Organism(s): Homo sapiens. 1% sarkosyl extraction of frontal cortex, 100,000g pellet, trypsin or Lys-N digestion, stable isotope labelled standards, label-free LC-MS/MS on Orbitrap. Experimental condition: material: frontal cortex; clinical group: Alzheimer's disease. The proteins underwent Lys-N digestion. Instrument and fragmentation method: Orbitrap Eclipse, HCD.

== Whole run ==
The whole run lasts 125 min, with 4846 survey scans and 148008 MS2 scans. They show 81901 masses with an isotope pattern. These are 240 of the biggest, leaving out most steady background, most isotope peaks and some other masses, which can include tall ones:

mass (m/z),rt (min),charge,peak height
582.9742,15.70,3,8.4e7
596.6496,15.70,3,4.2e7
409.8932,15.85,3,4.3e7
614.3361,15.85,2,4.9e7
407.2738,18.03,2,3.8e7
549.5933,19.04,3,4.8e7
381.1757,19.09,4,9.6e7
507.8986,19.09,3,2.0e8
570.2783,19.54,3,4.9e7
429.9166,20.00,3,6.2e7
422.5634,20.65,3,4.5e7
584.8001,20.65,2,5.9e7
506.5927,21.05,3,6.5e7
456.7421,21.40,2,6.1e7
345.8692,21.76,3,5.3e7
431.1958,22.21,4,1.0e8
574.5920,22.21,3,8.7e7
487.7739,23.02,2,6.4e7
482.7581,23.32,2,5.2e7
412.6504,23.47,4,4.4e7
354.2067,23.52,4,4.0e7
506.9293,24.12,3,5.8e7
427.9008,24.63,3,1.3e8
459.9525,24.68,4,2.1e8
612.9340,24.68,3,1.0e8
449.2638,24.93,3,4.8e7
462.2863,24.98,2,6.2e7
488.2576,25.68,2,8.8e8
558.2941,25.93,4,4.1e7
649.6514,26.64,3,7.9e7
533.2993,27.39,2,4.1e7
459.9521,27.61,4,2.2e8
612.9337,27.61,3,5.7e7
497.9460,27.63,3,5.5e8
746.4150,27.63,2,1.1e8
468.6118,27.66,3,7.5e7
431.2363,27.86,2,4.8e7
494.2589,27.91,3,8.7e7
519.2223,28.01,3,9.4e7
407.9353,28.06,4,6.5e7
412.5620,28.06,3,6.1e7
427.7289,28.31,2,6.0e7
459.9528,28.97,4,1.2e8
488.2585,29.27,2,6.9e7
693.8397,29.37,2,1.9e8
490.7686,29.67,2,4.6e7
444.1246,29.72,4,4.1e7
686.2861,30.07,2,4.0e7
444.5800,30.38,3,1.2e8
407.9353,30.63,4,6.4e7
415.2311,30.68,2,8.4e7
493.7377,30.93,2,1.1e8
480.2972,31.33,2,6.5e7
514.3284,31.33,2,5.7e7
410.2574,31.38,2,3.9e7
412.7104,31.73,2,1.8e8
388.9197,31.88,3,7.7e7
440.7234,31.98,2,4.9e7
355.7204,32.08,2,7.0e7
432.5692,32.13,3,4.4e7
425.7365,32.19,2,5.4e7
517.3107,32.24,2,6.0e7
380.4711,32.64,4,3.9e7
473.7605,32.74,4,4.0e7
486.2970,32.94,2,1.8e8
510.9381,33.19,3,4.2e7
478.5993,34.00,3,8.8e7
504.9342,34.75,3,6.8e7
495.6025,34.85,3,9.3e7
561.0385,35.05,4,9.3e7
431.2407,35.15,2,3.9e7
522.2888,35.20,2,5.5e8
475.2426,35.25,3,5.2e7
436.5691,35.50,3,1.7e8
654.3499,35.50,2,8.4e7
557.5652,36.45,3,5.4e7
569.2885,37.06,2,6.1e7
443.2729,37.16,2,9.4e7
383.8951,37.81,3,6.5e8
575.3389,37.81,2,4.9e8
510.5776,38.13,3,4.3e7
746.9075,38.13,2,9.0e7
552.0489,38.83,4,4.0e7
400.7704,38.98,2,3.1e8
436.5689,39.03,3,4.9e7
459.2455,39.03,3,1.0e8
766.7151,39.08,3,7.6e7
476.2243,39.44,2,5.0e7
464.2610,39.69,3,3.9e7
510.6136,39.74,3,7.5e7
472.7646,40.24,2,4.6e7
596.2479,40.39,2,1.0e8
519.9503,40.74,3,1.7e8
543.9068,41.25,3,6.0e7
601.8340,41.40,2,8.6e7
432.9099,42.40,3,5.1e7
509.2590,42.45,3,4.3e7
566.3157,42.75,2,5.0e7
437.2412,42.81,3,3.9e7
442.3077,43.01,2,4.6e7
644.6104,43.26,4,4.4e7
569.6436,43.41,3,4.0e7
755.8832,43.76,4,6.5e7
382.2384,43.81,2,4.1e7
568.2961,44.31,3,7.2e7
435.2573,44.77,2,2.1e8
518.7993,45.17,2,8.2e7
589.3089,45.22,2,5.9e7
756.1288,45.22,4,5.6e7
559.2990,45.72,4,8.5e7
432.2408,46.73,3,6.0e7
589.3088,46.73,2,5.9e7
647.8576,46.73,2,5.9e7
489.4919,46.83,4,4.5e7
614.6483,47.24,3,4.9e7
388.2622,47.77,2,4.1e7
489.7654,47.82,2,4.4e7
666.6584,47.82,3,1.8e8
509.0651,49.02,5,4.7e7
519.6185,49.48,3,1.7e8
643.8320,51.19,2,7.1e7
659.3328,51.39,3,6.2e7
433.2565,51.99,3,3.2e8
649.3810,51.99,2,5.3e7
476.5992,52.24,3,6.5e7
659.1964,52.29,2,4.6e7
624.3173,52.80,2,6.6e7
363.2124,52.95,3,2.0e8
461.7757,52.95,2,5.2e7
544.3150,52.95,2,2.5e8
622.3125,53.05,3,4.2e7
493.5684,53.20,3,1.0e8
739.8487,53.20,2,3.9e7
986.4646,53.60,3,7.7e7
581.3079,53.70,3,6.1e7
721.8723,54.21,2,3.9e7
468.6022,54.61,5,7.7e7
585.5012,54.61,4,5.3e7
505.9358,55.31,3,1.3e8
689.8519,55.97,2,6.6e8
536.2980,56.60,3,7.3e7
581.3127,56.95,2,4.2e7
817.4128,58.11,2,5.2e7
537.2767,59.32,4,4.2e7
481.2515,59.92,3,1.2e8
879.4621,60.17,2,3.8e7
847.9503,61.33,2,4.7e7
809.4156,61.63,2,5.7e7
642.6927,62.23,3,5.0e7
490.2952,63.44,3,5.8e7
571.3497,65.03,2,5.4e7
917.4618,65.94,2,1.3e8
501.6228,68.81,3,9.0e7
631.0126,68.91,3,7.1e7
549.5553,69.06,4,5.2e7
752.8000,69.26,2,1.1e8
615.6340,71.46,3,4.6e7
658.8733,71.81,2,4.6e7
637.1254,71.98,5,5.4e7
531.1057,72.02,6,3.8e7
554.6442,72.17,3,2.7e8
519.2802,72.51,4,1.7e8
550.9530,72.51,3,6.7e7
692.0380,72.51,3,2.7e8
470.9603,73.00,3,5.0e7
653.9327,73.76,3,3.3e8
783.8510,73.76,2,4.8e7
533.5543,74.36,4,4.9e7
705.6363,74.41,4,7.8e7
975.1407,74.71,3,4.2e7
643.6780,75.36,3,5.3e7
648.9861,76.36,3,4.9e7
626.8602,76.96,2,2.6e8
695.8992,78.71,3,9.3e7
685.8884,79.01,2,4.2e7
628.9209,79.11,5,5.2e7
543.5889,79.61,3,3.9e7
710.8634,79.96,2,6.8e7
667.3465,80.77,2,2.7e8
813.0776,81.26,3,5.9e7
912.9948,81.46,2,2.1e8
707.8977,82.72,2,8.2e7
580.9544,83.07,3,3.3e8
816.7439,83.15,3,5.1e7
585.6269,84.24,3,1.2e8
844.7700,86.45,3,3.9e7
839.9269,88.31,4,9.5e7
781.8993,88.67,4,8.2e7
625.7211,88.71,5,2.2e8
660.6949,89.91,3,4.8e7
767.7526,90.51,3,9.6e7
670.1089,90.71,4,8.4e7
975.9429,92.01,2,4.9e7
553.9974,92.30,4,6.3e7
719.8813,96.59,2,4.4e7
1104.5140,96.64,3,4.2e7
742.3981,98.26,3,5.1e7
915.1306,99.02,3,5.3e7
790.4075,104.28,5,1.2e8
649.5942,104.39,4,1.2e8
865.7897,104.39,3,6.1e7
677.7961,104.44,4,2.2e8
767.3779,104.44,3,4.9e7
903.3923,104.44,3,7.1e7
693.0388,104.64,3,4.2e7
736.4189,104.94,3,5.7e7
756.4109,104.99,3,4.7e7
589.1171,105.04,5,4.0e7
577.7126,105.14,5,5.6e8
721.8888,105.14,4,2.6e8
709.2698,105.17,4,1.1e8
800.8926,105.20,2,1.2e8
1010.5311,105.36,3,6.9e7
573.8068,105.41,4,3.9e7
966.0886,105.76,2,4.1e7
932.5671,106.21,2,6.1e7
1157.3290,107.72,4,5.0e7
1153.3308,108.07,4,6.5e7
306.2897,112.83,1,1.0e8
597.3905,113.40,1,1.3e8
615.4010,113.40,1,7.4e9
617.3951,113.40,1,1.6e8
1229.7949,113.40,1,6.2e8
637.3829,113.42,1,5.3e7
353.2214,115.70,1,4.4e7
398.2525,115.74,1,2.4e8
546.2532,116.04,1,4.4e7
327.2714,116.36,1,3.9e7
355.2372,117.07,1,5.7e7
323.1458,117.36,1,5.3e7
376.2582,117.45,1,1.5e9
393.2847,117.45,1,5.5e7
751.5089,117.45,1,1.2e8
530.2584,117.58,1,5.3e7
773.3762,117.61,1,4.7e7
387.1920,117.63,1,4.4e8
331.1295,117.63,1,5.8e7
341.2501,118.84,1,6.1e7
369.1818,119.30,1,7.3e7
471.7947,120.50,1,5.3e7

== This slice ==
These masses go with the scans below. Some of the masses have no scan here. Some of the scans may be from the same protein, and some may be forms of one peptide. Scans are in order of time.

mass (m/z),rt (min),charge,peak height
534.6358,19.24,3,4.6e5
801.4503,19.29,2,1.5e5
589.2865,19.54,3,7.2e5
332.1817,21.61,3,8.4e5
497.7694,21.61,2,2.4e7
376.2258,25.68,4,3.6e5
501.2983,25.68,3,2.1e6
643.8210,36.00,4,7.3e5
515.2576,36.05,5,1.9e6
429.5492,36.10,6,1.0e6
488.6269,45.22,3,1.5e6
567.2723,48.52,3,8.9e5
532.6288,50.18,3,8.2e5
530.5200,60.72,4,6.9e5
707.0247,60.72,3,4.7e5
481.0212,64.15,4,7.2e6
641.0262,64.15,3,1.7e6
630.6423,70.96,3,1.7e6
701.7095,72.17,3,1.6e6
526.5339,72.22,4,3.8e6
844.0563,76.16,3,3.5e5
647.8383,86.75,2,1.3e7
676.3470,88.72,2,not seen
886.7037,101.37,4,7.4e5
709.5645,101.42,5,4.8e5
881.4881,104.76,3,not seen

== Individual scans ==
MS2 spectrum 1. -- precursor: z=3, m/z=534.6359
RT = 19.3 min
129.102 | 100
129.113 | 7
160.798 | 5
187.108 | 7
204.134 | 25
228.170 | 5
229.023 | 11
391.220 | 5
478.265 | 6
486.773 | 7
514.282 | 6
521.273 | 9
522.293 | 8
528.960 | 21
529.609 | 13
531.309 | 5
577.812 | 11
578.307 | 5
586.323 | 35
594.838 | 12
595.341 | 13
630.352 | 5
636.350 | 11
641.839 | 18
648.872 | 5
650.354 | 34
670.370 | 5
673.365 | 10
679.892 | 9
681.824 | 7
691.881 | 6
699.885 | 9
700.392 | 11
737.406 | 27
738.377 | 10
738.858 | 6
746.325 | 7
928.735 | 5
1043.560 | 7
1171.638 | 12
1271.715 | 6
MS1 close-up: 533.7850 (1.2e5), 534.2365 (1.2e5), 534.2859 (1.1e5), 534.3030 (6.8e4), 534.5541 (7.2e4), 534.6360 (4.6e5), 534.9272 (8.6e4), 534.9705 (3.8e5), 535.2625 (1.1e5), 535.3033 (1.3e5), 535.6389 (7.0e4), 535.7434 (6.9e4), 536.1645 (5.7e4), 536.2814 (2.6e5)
Annotation:
204.134,y2 +KG
630.352,y6
679.892,y12++
737.406,y13++ +D
486.773,b8++
522.293,b9++ +A
1171.638,b10 +Q
586.323,b10++
650.354,b11++ +Q
699.885,b12++ +V
187.108,y2-NH3
478.265,b8-NH3++
577.812,b10-NH3++
641.839,b11-NH3++
528.960,precursor-NH3+++
228.170,internal-VK
129.113,immonium R
700.392,b12++ M+1
Rank 1: KDKERTTIAQQVKG (near certain, 99%)
Protein: Vesicle-fusing ATPase (NSF, P46459)

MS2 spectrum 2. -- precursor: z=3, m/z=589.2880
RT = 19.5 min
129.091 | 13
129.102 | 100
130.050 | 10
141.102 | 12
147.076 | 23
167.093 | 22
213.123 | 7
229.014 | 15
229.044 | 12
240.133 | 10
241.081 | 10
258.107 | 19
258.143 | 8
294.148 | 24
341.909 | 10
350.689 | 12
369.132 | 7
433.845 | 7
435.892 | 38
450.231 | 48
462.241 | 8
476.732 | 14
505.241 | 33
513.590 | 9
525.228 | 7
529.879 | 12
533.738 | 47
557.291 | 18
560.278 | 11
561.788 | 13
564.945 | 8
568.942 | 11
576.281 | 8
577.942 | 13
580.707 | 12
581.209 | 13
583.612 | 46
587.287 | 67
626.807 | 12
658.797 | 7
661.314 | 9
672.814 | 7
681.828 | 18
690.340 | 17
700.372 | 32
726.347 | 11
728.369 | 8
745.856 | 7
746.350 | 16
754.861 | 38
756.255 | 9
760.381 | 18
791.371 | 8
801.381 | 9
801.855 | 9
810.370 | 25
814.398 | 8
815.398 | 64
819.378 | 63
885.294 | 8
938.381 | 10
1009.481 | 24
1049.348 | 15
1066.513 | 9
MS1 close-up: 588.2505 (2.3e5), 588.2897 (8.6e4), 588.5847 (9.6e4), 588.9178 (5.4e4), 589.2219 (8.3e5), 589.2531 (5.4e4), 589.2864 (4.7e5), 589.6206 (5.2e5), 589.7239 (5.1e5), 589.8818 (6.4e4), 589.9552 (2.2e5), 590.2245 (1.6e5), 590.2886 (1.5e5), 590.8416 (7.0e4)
Annotation:
450.231,y4
587.287,y5 +H
294.148,y5++
700.372,y6 +I
350.689,y6++
815.398,y7 +D
1009.481,y8 +H(cam)
505.241,y8++
561.788,y9++ +L
690.340,y11++ +QE
754.861,y12++ +E
819.378,y13++ +E
258.143,b2 +KE
533.738,b8++
681.828,y11-NH3++
745.856,y12-H2O++
746.350,y12-NH3++
810.370,y13-H2O++
240.133,b2-H2O
525.228,b8-NH3++
583.612,precursor-NH3+++
258.107,internal-EQ
Rank 1: KEEQELH(cam)DIHSTRS (likely, 70%); something else (long shot, 30%)
Protein: Neuronal membrane glycoprotein M6-a (GPM6A, P51674), if the peptide is right

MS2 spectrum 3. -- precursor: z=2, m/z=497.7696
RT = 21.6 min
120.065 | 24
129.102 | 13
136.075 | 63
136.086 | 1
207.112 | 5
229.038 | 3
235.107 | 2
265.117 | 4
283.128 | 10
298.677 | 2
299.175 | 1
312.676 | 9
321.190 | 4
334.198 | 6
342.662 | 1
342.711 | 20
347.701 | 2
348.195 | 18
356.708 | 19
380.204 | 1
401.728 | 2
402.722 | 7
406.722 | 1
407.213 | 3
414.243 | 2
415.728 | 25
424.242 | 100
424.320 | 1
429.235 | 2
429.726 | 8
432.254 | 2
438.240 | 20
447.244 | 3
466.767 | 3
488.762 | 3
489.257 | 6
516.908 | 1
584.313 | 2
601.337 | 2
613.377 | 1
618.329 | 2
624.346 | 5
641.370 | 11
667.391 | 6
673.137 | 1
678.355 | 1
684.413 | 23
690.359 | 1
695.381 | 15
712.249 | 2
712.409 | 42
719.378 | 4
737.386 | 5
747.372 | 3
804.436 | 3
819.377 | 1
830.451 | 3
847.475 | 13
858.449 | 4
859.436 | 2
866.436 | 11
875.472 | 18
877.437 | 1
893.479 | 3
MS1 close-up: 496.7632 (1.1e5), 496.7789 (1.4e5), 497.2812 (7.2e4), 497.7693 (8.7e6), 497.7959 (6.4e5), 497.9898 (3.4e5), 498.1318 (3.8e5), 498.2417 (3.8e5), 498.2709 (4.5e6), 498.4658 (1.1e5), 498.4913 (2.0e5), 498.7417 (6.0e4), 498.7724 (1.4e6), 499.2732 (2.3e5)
Annotation:
120.065,y1 +T
283.128,y2 +Y
737.386,y6
866.436,y7 +E
414.243,b3 +KER
641.370,b5 +LN
321.190,b5++
712.409,b6 +A
356.708,b6++
875.472,b7 +Y
438.240,b7++
265.117,y2-H2O
719.378,y6-H2O
624.346,b5-NH3
312.676,b5-NH3++
695.381,b6-NH3
347.701,b6-H2O++
348.195,b6-NH3++
858.449,b7-NH3
429.235,b7-H2O++
429.726,b7-NH3++
613.377,a5
684.413,a6
847.475,a7
488.762,precursor-H2O++
489.257,precursor-NH3++
207.112,internal-AY-CO
235.107,internal-AY
136.075,immonium Y
Rank 1: KERLNAYT (near certain, 99%)
Protein: Neuronal membrane glycoprotein M6-a (GPM6A, P51674)

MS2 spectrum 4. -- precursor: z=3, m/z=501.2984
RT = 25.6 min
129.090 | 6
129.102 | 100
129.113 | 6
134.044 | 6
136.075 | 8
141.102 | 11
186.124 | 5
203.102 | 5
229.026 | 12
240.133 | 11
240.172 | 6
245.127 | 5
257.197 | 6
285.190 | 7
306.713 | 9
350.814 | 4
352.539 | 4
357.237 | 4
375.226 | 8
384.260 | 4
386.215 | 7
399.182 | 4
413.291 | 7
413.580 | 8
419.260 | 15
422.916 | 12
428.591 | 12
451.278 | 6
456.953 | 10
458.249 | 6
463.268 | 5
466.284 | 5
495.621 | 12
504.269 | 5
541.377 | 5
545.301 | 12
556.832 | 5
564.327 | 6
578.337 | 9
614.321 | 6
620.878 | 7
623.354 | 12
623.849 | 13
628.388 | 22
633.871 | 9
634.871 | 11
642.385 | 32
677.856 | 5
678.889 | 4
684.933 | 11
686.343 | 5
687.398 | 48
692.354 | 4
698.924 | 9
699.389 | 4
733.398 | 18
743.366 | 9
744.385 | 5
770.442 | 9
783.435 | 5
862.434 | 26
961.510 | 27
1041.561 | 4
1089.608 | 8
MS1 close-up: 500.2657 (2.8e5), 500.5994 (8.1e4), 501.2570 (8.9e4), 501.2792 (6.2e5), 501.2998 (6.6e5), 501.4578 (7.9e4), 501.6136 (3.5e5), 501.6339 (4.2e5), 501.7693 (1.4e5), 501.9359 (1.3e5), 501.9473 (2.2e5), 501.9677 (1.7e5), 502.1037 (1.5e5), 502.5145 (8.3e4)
Annotation:
733.398,y6
862.434,y7 +E
961.510,y8 +V
1089.608,y9 +K
545.301,y9++
623.354,y11++ +GV
687.398,y12++ +K
257.197,b2 +KK
129.102,b2++
413.291,b4 +GV
541.377,b5 +K
642.385,b11++
698.924,b12++ +L
678.889,y12-NH3++
240.172,b2-NH3
633.871,b11-NH3++
495.621,precursor-NH3+++
186.124,internal-KG
245.127,internal-PF
285.190,internal-KGV
384.260,internal-GVKV
129.113,immonium R
623.849,y11++ M+1
Rank 1: KKGVKVENRPFLS (near certain, 99%)
Protein: Neurotrimin (NTM, Q9P121)

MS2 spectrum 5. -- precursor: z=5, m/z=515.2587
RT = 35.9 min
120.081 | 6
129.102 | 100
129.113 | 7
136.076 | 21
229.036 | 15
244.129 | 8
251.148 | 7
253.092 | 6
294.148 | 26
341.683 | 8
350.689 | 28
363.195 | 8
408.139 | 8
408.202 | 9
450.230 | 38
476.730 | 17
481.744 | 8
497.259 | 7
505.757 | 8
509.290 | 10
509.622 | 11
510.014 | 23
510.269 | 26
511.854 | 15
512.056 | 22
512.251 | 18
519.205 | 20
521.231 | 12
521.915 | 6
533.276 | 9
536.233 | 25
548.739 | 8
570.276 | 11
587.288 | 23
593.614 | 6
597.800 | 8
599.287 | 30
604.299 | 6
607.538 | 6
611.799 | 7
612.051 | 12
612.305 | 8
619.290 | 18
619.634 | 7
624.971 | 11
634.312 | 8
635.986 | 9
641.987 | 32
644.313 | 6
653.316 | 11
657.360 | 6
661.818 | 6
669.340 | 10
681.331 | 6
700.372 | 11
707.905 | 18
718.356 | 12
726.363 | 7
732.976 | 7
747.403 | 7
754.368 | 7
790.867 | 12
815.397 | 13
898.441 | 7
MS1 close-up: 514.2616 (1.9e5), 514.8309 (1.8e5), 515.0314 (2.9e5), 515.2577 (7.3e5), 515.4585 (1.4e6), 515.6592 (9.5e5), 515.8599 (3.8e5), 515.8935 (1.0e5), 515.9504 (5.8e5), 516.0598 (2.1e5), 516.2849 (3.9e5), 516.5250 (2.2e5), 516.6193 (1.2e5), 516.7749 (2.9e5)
Annotation:
363.195,y3 +TRS
450.230,y4 +S
587.288,y5 +H
294.148,y5++
700.372,y6 +I
350.689,y6++
815.397,y7 +D
408.202,y7++
476.730,y8++ +H
533.276,y9++ +L
597.800,y10++ +E
661.818,y11++ +Q
790.867,y13++ +EE
570.276,y14+++ +K
898.441,y15++ +S
599.287,y15+++
641.987,y16+++ +K
536.233,b4
754.368,b12++
624.971,b15+++ +LHD
341.683,y6-H2O++
653.316,y11-NH3++
519.205,b4-NH3
681.331,b11-NH3++
511.854,precursor-NH3^5
251.148,internal-LH
253.092,internal-HD
408.139,internal-YED
129.113,immonium R
136.076,immonium Y
512.056,precursor-NH3^5 M+1
Rank 1: KYEDIKSKEEQELHDIHSTRS (near certain, 99%)
Protein: Neuronal membrane glycoprotein M6-a (GPM6A, P51674)

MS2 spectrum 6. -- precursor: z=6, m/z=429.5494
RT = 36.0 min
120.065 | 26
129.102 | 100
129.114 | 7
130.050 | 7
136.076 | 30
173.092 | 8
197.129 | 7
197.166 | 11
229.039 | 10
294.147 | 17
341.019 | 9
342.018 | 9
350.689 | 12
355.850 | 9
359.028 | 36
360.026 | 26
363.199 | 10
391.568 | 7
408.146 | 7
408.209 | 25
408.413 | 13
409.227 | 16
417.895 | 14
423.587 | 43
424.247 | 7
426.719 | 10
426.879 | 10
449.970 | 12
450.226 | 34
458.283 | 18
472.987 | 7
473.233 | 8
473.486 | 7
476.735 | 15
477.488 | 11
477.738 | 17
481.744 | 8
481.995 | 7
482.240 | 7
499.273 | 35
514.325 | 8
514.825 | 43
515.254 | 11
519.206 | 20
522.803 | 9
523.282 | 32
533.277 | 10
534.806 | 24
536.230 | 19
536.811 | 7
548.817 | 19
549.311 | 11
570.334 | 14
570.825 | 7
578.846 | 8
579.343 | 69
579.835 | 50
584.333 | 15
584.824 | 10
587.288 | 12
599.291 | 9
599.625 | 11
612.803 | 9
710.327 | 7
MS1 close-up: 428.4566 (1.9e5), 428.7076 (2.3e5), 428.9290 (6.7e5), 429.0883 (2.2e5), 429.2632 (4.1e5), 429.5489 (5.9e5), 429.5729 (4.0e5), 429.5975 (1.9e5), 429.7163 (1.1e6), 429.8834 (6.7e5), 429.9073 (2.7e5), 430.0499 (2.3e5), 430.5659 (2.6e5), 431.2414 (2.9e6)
Same neutral mass as scan 5, at another charge and at about the same time. Shared peaks include that scan's y4, y5, y5++, y6++, y7++, y8++, y9++ and y15+++.
Annotation:
363.199,y3 +TRS
450.226,y4 +S
587.288,y5 +H
294.147,y5++
350.689,y6++ +I
408.209,y7++ +D
476.735,y8++ +H
533.277,y9++ +L
355.850,y9+++
599.291,y15+++
536.230,b4
519.206,b4-NH3
426.719,precursor-NH3^6
515.254,precursor^5
129.114,immonium R
136.076,immonium Y
599.625,y15+++ M+1
Rank 1: KYEDIKSKEEQELHDIHSTRS (very likely, 90%)
Protein: Neuronal membrane glycoprotein M6-a (GPM6A, P51674)

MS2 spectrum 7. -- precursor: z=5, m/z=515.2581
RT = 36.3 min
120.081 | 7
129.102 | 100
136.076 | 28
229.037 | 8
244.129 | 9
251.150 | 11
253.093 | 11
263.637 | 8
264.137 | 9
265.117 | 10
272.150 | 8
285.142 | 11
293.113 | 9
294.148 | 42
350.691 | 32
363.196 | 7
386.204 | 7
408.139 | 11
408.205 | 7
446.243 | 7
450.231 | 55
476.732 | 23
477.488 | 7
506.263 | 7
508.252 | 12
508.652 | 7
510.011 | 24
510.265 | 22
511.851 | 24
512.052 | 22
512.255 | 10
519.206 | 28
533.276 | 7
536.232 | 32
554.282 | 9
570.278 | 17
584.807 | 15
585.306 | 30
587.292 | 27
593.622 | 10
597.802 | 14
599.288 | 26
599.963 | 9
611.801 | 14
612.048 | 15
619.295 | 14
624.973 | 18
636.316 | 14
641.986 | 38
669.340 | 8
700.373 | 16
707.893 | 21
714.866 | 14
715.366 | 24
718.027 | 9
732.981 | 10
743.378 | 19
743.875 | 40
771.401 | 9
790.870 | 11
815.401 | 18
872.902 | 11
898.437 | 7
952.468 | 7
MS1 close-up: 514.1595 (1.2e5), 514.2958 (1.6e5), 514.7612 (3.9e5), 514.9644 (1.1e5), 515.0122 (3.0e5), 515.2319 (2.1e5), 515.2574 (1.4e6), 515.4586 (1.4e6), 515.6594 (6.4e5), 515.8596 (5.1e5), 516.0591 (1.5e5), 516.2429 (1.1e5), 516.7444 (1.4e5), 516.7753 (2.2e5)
Same neutral mass as scan 6, at another charge and at about the same time. Recurring here: that scan's y4, y5, y5++, y6++, y7++, y8++, y9++ and y15+++.
Annotation:
363.196,y3 +TRS
450.231,y4 +S
587.292,y5 +H
294.148,y5++
700.373,y6 +I
350.691,y6++
815.401,y7 +D
408.205,y7++
952.468,y8 +H
476.732,y8++
533.276,y9++ +L
597.802,y10++ +E
790.870,y13++ +EEQ
570.278,y14+++ +K
898.437,y15++ +S
599.288,y15+++
641.986,y16+++ +K
718.027,y18+++ +DI
536.232,b4
624.973,b15+++
285.142,y5-H2O++
519.206,b4-NH3
511.851,precursor-NH3^5
251.150,internal-LH
253.093,internal-HD
265.117,internal-YE-CO
293.113,internal-YE
408.139,internal-YED
508.252,internal-QELH
136.076,immonium Y
512.052,precursor-NH3^5 M+1
512.255,precursor-NH3^5 M+2
Rank 1: KYEDIKSKEEQELHDIHSTRS (near certain, 99%)
Protein: Neuronal membrane glycoprotein M6-a (GPM6A, P51674)

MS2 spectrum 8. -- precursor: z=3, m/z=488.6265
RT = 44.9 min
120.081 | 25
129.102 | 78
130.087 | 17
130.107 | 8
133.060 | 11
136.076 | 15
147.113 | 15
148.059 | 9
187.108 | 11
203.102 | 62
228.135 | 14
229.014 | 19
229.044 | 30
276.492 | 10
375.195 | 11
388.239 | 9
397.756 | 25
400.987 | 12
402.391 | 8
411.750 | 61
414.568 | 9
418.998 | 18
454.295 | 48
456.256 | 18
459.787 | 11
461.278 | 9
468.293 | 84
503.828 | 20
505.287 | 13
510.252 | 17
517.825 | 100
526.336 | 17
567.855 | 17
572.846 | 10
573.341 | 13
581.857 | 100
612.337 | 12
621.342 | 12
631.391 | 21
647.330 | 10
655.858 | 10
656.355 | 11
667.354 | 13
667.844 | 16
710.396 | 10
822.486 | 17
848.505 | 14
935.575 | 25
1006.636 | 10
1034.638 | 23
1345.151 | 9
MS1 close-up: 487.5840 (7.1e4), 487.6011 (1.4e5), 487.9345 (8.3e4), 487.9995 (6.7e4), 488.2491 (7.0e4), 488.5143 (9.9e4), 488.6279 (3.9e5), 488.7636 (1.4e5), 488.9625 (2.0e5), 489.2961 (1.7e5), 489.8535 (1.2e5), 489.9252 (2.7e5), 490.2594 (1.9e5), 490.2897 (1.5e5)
Annotation:
203.102,y2 +SP
822.486,b7
411.750,b7++
935.575,b8 +I
468.293,b8++
1034.638,b9 +V
517.825,b9++
581.857,b10++ +Q
631.391,b11++ +V
456.256,b4-NH3
228.135,b4-H2O++
459.787,b8-NH3++
572.846,b10-H2O++
573.341,b10-NH3++
187.108,internal-VS
Rank 1: KTSRVHLIVQVSP (very likely, 90%)
Protein: Neurotrimin (NTM, Q9P121)

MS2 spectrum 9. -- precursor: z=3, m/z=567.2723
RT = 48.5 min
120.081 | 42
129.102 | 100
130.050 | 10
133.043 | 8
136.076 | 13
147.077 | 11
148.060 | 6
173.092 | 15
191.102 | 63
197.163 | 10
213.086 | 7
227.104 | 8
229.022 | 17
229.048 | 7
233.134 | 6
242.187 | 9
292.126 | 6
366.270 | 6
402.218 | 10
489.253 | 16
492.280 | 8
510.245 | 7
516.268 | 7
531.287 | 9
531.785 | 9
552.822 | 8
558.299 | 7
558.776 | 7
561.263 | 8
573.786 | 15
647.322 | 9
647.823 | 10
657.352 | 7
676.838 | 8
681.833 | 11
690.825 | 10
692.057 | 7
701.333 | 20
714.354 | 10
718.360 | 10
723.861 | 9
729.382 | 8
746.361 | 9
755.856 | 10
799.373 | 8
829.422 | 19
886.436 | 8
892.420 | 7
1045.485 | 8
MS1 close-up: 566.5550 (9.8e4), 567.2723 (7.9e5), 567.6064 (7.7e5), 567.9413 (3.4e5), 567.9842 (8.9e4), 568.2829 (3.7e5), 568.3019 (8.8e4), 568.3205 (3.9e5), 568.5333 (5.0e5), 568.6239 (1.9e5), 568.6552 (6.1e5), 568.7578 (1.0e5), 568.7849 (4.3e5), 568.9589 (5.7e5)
Annotation:
191.102,y2 +TA
242.187,b2 +KI
402.218,b3 +C(cam)
489.253,b4 +S
701.333,b6 +PD
829.422,b7 +K
573.786,b10++ +M(ox)IG
647.322,b11++ +F
173.092,y2-H2O
681.833,b12-H2O++
746.361,b13-H2O++
561.263,precursor-H2O+++
120.081,immonium F
133.043,immonium C(cam)
647.823,b11++ M+1
Rank 1: KIC(cam)SPDKM(ox)IGFSETA (near certain, 99%)
Protein: Vesicle-fusing ATPase (NSF, P46459)

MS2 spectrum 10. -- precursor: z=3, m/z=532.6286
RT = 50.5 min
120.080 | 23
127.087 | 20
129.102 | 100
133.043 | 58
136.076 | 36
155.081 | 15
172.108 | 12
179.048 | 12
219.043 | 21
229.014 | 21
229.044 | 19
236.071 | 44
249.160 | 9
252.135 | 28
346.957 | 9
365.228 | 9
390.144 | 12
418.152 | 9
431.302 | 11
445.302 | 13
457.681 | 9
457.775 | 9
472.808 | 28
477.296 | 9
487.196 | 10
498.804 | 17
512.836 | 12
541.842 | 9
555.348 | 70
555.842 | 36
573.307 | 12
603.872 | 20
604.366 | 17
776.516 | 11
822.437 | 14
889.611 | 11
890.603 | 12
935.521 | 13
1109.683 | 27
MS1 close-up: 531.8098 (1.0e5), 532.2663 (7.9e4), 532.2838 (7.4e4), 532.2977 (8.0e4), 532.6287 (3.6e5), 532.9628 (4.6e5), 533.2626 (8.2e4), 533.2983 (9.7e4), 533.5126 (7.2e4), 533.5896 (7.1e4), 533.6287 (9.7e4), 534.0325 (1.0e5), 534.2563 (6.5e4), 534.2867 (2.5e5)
Annotation:
236.071,y2 +C(cam)G
390.144,y4 +PG
487.196,y5 +P
365.228,b3 +KHV
776.516,b7
889.611,b8 +L
445.302,b8++
1109.683,b10 +YG
555.348,b10++
603.872,b11++ +P
252.135,internal-GPP
133.043,immonium C(cam)
136.076,immonium Y
Rank 1: KHVKGILLYGPPGC(cam)G (very likely, 90%)
Protein: Vesicle-fusing ATPase (NSF, P46459)

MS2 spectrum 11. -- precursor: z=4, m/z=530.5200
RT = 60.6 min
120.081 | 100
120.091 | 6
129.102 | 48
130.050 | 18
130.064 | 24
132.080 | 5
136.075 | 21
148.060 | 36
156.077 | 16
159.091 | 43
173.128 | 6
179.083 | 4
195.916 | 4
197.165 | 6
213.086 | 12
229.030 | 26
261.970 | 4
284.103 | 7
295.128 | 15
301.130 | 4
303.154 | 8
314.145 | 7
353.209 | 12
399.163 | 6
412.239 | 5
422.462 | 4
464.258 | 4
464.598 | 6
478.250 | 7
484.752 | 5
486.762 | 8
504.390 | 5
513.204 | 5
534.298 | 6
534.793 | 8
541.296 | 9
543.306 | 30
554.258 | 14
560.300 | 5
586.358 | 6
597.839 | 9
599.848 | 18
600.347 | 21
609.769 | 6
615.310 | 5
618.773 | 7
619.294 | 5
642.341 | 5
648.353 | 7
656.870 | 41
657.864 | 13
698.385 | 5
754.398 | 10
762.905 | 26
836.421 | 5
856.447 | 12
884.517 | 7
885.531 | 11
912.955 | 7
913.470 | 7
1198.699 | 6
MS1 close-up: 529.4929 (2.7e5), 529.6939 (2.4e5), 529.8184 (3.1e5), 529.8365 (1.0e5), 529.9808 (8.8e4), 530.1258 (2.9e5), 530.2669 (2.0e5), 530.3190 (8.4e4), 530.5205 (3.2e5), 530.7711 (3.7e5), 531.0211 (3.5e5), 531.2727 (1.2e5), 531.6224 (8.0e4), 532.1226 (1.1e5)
Annotation:
148.060,y1 +E
295.128,y2 +F
486.762,b8++
543.306,b9++ +I
1198.699,b10 +I
599.848,b10++
656.870,b11++ +N
762.905,b13++ +PD
130.050,y1-H2O
478.250,b8-NH3++
534.298,b9-H2O++
534.793,b9-NH3++
648.353,b11-NH3++
754.398,b13-NH3++
213.086,internal-PD
301.130,internal-WN
399.163,internal-PDW
120.081,immonium F
159.091,immonium W
600.347,b10++ M+1
Rank 1: KTKENRQSIINPDWNFE (very likely, 90%)
Protein: Vesicle-fusing ATPase (NSF, P46459)

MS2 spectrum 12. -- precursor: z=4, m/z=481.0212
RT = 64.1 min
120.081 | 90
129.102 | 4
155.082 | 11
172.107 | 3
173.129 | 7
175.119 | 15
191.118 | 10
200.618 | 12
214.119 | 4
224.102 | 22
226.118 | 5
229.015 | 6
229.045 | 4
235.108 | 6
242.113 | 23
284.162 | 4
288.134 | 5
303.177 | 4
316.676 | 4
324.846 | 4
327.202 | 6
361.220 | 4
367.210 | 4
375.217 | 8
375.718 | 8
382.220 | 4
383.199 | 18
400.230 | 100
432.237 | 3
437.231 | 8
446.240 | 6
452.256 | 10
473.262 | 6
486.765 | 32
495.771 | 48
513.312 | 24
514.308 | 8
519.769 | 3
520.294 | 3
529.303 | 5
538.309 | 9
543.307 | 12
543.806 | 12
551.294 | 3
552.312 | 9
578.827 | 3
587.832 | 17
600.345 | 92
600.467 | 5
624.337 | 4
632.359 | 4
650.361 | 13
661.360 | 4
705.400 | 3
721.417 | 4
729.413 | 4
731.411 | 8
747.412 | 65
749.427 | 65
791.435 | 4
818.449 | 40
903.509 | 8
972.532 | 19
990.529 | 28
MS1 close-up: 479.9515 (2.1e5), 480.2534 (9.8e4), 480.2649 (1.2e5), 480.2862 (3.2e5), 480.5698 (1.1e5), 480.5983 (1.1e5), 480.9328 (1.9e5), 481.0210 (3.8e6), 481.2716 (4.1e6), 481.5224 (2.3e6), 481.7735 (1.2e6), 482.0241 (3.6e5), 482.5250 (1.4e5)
Annotation:
175.119,y1 +R
303.177,y2 +Q
400.230,y3 +P
200.618,y3++
513.312,y4 +L
600.345,y5 +S
747.412,y6 +F
818.449,y7 +A
729.413,y14++
367.210,b3 +KTH
551.294,b5 +PS
650.361,b6 +V
749.427,b7 +V
375.217,b7++
903.509,b9 +PG
452.256,b9++
990.529,b10 +S
495.771,b10++
552.312,b11++ +I
587.832,b12++ +A
661.360,b13++ +F
382.220,y3-H2O
383.199,y3-NH3
632.359,b6-H2O
316.676,b6-H2O++
731.411,b7-H2O
972.532,b10-H2O
486.765,b10-H2O++
543.307,b11-H2O++
543.806,b11-NH3++
578.827,b12-H2O++
155.082,internal-PG
224.102,internal-PGS-H2O
226.118,internal-PQ
235.108,internal-FS
242.113,internal-PGS
284.162,internal-PSV
120.081,immonium F
Rank 1: KTHPSVVPGSIAFSLPQR (near certain, 99%)
Protein: Vesicle-fusing ATPase (NSF, P46459)

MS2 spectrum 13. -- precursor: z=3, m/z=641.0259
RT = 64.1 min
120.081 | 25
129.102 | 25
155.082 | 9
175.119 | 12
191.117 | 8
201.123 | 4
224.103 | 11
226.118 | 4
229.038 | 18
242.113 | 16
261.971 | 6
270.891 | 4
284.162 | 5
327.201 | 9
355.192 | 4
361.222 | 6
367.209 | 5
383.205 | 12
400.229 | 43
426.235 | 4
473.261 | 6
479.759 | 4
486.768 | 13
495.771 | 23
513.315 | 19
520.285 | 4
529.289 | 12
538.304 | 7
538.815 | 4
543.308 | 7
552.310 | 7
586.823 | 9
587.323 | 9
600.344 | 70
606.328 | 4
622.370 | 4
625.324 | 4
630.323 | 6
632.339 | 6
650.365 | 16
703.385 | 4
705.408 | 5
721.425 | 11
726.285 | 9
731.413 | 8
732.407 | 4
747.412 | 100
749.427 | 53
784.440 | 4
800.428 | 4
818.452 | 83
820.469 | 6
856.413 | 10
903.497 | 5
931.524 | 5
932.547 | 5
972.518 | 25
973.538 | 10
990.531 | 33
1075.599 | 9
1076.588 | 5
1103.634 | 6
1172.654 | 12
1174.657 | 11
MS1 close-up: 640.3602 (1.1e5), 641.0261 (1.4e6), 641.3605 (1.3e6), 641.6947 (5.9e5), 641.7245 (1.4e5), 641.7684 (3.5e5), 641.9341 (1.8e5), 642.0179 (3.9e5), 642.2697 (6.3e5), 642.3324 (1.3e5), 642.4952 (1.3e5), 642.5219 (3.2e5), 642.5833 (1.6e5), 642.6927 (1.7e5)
Same neutral mass as scan 12, at another charge and at about the same time. The peaks in common include that scan's b10++, b11++, y1, y3, y4, y5, y6 and y7.
Annotation:
175.119,y1 +R
400.229,y3 +PQ
513.315,y4 +L
600.344,y5 +S
747.412,y6 +F
818.452,y7 +A
931.524,y8 +I
1075.599,y10 +GS
538.304,y10++
1172.654,y11 +P
586.823,y11++
367.209,b3 +KTH
650.365,b6 +PSV
749.427,b7 +V
903.497,b9 +PG
990.531,b10 +S
495.771,b10++
1103.634,b11 +I
552.310,b11++
1174.657,b12 +A
383.205,y3-NH3
800.428,y7-H2O
529.289,y10-H2O++
632.339,b6-H2O
731.413,b7-H2O
732.407,b7-NH3
972.518,b10-H2O
486.768,b10-H2O++
543.308,b11-H2O++
622.370,a6
155.082,internal-PG
201.123,internal-SI
224.103,internal-PGS-H2O
226.118,internal-PQ
242.113,internal-PGS
284.162,internal-PSV
426.235,internal-SLPQ
120.081,immonium F
587.323,y11++ M+1
Rank 1: KTHPSVVPGSIAFSLPQR (near certain, 99%)
Protein: Vesicle-fusing ATPase (NSF, P46459)

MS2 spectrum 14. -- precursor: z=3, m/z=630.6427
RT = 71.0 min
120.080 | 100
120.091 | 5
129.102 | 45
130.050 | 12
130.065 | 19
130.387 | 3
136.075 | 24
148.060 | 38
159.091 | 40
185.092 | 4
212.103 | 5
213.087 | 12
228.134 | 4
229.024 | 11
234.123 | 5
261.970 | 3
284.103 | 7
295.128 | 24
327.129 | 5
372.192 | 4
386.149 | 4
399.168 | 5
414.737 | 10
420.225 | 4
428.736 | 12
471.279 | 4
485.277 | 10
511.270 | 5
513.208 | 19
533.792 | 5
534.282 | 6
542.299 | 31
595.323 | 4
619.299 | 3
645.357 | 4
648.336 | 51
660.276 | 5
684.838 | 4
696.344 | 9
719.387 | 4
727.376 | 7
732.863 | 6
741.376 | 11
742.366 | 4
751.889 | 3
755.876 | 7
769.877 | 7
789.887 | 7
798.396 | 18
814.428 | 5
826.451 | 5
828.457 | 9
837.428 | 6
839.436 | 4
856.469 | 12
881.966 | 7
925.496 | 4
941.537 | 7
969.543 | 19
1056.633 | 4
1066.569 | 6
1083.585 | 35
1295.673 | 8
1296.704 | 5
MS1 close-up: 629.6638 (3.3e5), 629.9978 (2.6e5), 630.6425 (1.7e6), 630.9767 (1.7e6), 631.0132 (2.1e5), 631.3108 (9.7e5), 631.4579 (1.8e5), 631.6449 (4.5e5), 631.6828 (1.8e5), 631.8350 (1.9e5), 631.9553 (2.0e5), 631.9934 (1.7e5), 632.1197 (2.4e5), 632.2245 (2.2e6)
Relative to scan 11, this peptide measures about 229.14 Da lighter. Shared peaks include that scan's y1 and y2. Shifted by that mass, divided by the ion's charge: scan 11's b9++ to 428.736 (b7++ here), b10 to 969.543 (b8 here), b10++ to 485.277 (b8++ here), b11++ to 542.299 (b9++ here), b13++ to 648.336 (b11++ here).
Annotation:
148.060,y1 +E
295.128,y2 +F
372.192,b3 +KEN
856.469,b7
428.736,b7++
969.543,b8 +I
485.277,b8++
1083.585,b9 +N
542.299,b9++
1295.673,b11 +PD
648.336,b11++
741.376,b12++ +W
798.396,b13++ +N
130.050,y1-H2O
511.270,b4-NH3
839.436,b7-NH3
420.225,b7-NH3++
1066.569,b9-NH3
533.792,b9-NH3++
732.863,b12-NH3++
789.887,b13-NH3++
185.092,internal-PD-CO
212.103,internal-NP
213.087,internal-PD
228.134,internal-IN
327.129,internal-NPD
399.168,internal-PDW
513.208,internal-NPDW
660.276,internal-PDWNF
120.080,immonium F
159.091,immonium W
Rank 1: KENRQSIINPDWNFE (near certain, 99%)
Protein: Vesicle-fusing ATPase (NSF, P46459)

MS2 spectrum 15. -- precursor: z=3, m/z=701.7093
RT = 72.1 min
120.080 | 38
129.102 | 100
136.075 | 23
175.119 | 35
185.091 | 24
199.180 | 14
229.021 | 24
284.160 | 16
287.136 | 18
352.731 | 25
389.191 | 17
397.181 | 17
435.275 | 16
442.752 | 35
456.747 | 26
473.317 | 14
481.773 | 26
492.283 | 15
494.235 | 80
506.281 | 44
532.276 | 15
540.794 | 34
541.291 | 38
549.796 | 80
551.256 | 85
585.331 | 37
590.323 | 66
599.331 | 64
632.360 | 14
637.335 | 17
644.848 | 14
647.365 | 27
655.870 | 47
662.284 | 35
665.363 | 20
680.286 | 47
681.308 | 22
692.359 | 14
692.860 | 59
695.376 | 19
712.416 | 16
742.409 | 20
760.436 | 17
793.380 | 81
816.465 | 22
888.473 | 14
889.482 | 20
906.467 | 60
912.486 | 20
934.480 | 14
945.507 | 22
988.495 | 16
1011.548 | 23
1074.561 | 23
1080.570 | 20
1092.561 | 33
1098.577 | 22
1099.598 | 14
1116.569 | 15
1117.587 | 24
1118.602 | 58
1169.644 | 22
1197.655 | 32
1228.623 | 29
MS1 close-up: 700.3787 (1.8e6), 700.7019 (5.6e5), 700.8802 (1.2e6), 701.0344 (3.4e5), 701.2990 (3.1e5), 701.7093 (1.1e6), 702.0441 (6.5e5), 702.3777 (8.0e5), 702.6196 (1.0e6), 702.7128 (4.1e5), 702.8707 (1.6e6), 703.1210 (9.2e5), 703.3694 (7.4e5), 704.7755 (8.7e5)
Annotation:
397.181,y4
494.235,y5 +P
551.256,y6 +G
793.380,y8 +LE
906.467,y9 +L
1092.561,y11 +SV
912.486,b8
456.747,b8++
1011.548,b9 +V
506.281,b9++
1098.577,b10 +S
549.796,b10++
1197.655,b11 +V
599.331,b11++
655.870,b12++ +L
712.416,b13++ +L
662.284,y7-H2O
1074.561,y11-H2O
1080.570,b10-H2O
540.794,b10-H2O++
590.323,b11-H2O++
647.365,b12-NH3++
389.191,internal-GPPH
541.291,b10-H2O++ M+1
Rank 1: KNSDRTPLVSVLLEGPPHSG (very likely, 90%)
Protein: Vesicle-fusing ATPase (NSF, P46459)

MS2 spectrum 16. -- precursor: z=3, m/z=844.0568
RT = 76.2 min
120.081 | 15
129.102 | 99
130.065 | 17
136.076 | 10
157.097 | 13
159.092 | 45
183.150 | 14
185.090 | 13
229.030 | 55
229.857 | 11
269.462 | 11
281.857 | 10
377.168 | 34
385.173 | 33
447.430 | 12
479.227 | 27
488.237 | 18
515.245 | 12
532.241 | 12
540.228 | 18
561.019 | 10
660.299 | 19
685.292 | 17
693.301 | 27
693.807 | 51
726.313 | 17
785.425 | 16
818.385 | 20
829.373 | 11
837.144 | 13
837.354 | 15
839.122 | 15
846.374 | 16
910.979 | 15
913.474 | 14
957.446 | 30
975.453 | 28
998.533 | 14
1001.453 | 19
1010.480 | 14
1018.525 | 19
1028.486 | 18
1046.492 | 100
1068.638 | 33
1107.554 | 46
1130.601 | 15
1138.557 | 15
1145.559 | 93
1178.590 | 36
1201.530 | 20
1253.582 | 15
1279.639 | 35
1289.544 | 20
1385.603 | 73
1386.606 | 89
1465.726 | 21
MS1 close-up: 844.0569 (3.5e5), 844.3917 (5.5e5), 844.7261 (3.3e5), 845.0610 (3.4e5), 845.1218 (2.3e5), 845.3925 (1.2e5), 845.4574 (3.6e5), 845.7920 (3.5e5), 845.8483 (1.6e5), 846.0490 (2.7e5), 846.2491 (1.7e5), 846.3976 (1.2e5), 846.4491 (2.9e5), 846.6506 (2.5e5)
Annotation:
377.168,y3 +KDD
540.228,y4 +Y
726.313,y5 +W
1001.453,y7 +FQ
1201.530,y9 +AE
1385.603,y11 +PS
693.301,y11++
975.453,b9
488.237,b9++
1046.492,b10 +A
1145.559,b11 +V
837.354,y6-NH3
957.446,b9-H2O
479.227,b9-H2O++
1028.486,b10-H2O
515.245,b10-NH3++
157.097,internal-PS-CO
185.090,internal-PS
385.173,internal-PSAE
532.241,internal-PSAEF
660.299,internal-PSAEFQ
120.081,immonium F
136.076,immonium Y
159.092,immonium W
1386.606,y11 M+1
Rank 1: KGTLQC(cam)EASAVPSAEFQWYKDD (very likely, 90%)
Protein: Neurotrimin (NTM, Q9P121)

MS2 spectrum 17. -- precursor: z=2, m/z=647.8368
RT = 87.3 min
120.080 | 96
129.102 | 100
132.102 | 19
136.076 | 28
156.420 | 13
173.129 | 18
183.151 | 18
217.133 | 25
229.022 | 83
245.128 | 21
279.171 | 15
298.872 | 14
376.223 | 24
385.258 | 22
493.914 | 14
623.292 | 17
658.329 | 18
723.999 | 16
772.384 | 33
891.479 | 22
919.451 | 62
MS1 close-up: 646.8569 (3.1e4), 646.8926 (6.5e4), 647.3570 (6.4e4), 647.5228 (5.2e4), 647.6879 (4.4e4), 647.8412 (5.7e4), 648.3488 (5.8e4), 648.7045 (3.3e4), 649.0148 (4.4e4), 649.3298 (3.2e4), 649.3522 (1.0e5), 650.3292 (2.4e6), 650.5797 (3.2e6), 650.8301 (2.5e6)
Annotation:
132.102,y1 +I
279.171,y2 +F
376.223,y3 +P
772.384,b7
919.451,b8 +F
120.080,immonium F
Rank 1: KIAEESNFPFI (near certain, 99%)
Protein: Vesicle-fusing ATPase (NSF, P46459)

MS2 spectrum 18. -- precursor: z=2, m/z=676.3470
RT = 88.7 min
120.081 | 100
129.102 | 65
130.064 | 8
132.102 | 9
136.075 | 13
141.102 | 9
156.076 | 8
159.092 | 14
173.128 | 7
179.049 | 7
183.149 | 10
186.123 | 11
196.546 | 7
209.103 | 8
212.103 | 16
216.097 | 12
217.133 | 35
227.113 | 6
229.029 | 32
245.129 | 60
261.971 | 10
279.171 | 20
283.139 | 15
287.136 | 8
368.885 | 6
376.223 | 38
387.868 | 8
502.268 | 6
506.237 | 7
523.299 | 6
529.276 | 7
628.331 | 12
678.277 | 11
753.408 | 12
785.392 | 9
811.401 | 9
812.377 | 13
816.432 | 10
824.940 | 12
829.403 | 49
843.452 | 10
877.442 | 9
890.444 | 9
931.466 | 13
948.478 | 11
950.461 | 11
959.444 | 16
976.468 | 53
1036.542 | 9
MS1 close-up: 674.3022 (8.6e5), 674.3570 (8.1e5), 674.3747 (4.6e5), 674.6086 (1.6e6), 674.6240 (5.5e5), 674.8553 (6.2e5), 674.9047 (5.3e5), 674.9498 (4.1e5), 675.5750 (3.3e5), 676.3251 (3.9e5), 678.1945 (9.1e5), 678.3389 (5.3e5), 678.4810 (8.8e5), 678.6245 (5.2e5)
Annotation:
132.102,y1 +I
279.171,y2 +F
376.223,y3 +P
628.331,b5
829.403,b7 +SN
976.468,b8 +F
811.401,b7-H2O
812.377,b7-NH3
959.444,b8-NH3
948.478,a8
506.237,internal-NFPF
120.081,immonium F
Rank 1: KIAEE(cam)SNFPFI (long shot, 30%); KIAE(cam)ESNFPFI (long shot, 30%); K(cam)IAEESNFPFI (long shot, 10%); (cam)-KIAEESNFPFI (long shot, 5%); something else (long shot, 25%)
Protein: Vesicle-fusing ATPase (NSF, P46459), if the peptide is right

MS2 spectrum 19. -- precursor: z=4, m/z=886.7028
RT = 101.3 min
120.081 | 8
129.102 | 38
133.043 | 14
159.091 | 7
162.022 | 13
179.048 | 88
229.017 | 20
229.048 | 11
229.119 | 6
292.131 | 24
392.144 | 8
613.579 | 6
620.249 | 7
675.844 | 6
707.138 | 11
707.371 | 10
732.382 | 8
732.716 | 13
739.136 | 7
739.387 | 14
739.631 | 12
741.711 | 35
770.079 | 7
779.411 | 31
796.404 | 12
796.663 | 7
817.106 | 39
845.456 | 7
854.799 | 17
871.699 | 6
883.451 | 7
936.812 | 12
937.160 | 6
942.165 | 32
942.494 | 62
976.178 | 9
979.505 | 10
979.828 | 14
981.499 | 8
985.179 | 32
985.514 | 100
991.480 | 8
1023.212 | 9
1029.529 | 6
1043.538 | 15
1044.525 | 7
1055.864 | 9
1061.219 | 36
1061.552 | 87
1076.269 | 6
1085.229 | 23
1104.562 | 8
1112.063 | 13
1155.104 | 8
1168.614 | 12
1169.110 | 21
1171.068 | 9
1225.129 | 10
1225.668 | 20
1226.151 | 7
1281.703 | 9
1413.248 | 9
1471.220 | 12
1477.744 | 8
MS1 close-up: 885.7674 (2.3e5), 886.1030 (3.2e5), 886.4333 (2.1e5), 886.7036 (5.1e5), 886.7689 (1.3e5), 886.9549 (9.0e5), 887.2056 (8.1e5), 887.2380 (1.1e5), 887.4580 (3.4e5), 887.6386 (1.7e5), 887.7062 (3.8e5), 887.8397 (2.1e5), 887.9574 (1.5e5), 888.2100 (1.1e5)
Annotation:
179.048,y1 +C(cam)
292.131,y2 +I
979.505,y18++
1043.538,b19++
1112.063,b20++ +H
741.711,b20+++
1168.614,b21++ +I
779.411,b21+++
817.106,b22+++ +I
1281.703,b23++ +I
854.799,b23+++
942.165,b25+++ +FD
985.179,b26+++ +E
1061.219,b28+++ +ID
392.144,internal-FDE
120.081,immonium F
133.043,immonium C(cam)
942.494,b25+++ M+1
985.514,b26+++ M+1
1061.552,b28+++ M+1
1169.110,b21++ M+1
Rank 1: KLFADAEEEQRRLGANSGLHIIIFDEIDAIC(cam) (very likely, 90%)
Protein: Vesicle-fusing ATPase (NSF, P46459)

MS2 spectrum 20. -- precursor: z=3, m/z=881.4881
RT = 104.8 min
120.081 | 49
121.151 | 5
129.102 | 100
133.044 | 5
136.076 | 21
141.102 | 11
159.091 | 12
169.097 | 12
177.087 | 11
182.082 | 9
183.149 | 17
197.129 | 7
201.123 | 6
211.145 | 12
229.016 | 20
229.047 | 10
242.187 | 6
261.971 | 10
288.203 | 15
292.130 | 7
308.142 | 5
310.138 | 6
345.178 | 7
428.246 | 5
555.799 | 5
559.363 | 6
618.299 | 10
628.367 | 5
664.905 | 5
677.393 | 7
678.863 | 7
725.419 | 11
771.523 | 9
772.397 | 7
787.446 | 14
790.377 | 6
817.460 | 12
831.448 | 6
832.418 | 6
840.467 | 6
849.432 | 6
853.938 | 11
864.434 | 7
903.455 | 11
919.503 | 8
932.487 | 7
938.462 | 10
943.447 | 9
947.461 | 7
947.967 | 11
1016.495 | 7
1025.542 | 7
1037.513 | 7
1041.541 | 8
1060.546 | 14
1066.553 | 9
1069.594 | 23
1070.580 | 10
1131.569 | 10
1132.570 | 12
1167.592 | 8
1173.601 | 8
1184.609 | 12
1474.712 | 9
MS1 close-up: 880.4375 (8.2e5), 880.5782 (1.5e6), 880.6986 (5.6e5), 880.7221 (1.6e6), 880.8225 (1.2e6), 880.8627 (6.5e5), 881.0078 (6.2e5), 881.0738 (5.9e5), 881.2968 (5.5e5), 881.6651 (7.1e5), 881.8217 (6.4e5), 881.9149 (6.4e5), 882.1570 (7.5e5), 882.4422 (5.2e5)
Annotation:
177.087,y2 +TG
345.178,y4 +PA
1069.594,y11
1184.609,y12 +D
242.187,b2 +KL
559.363,b5 +FGL
771.523,b7 +LV
787.446,b14++
1167.592,y12-NH3
120.081,immonium F
Rank 1: KLFGLLVKDIEAMDPSILKGEPATG (very likely, 90%)
Protein: Vesicle-fusing ATPase (NSF, P46459)

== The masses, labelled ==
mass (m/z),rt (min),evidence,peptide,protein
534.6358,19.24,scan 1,KDKERTTIAQQVKG,NSF
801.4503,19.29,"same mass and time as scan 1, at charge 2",KDKERTTIAQQVKG,NSF
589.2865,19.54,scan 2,KEEQELH(cam)DIHSTRS (uncertain),"GPM6A, if the peptide is right"
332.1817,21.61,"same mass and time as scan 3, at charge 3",KERLNAYT,GPM6A
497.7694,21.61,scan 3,KERLNAYT,GPM6A
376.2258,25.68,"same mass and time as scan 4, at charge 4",KKGVKVENRPFLS,NTM
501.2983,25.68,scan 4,KKGVKVENRPFLS,NTM
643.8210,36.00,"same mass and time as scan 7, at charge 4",KYEDIKSKEEQELHDIHSTRS,GPM6A
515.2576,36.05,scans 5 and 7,KYEDIKSKEEQELHDIHSTRS,GPM6A
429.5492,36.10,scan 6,KYEDIKSKEEQELHDIHSTRS,GPM6A
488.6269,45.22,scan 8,KTSRVHLIVQVSP,NTM
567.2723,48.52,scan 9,KIC(cam)SPDKM(ox)IGFSETA,NSF
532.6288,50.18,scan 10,KHVKGILLYGPPGC(cam)G,NSF
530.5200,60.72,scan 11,KTKENRQSIINPDWNFE,NSF
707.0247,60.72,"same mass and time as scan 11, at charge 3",KTKENRQSIINPDWNFE,NSF
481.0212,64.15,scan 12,KTHPSVVPGSIAFSLPQR,NSF
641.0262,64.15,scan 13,KTHPSVVPGSIAFSLPQR,NSF
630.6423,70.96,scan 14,KENRQSIINPDWNFE,NSF
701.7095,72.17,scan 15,KNSDRTPLVSVLLEGPPHSG,NSF
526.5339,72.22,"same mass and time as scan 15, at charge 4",KNSDRTPLVSVLLEGPPHSG,NSF
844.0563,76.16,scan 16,KGTLQC(cam)EASAVPSAEFQWYKDD,NTM
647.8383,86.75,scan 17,KIAEESNFPFI,NSF
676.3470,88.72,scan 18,KIAEE(cam)SNFPFI (only a guess),"NSF, if the peptide is right"
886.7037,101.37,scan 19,KLFADAEEEQRRLGANSGLHIIIFDEIDAIC(cam),NSF
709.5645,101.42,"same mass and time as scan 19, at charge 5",KLFADAEEEQRRLGANSGLHIIIFDEIDAIC(cam),NSF
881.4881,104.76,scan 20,KLFGLLVKDIEAMDPSILKGEPATG,NSF

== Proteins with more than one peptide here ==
- Scans 1, 9, 10, 11, 12, 13, 14, 15, 17, 19 and 20: 10 peptides of Vesicle-fusing ATPase (NSF, P46459). These scans cover residues 50-67, 143-167, 200-216, 251-265, 304-334, 529-548, 555-580 and 687-700 of its 744 residues. Scan 18 may belong here too.
- Scans 3, 5, 6 and 7: 2 peptides of Neuronal membrane glycoprotein M6-a (GPM6A, P51674). These scans cover residues 250-278 of its 278 residues. Scan 2 may belong here too.
- Scans 4, 8 and 16: 3 peptides of Neurotrimin (NTM, Q9P121). These scans cover residues 124-136, 238-259 and 266-278 of its 344 residues.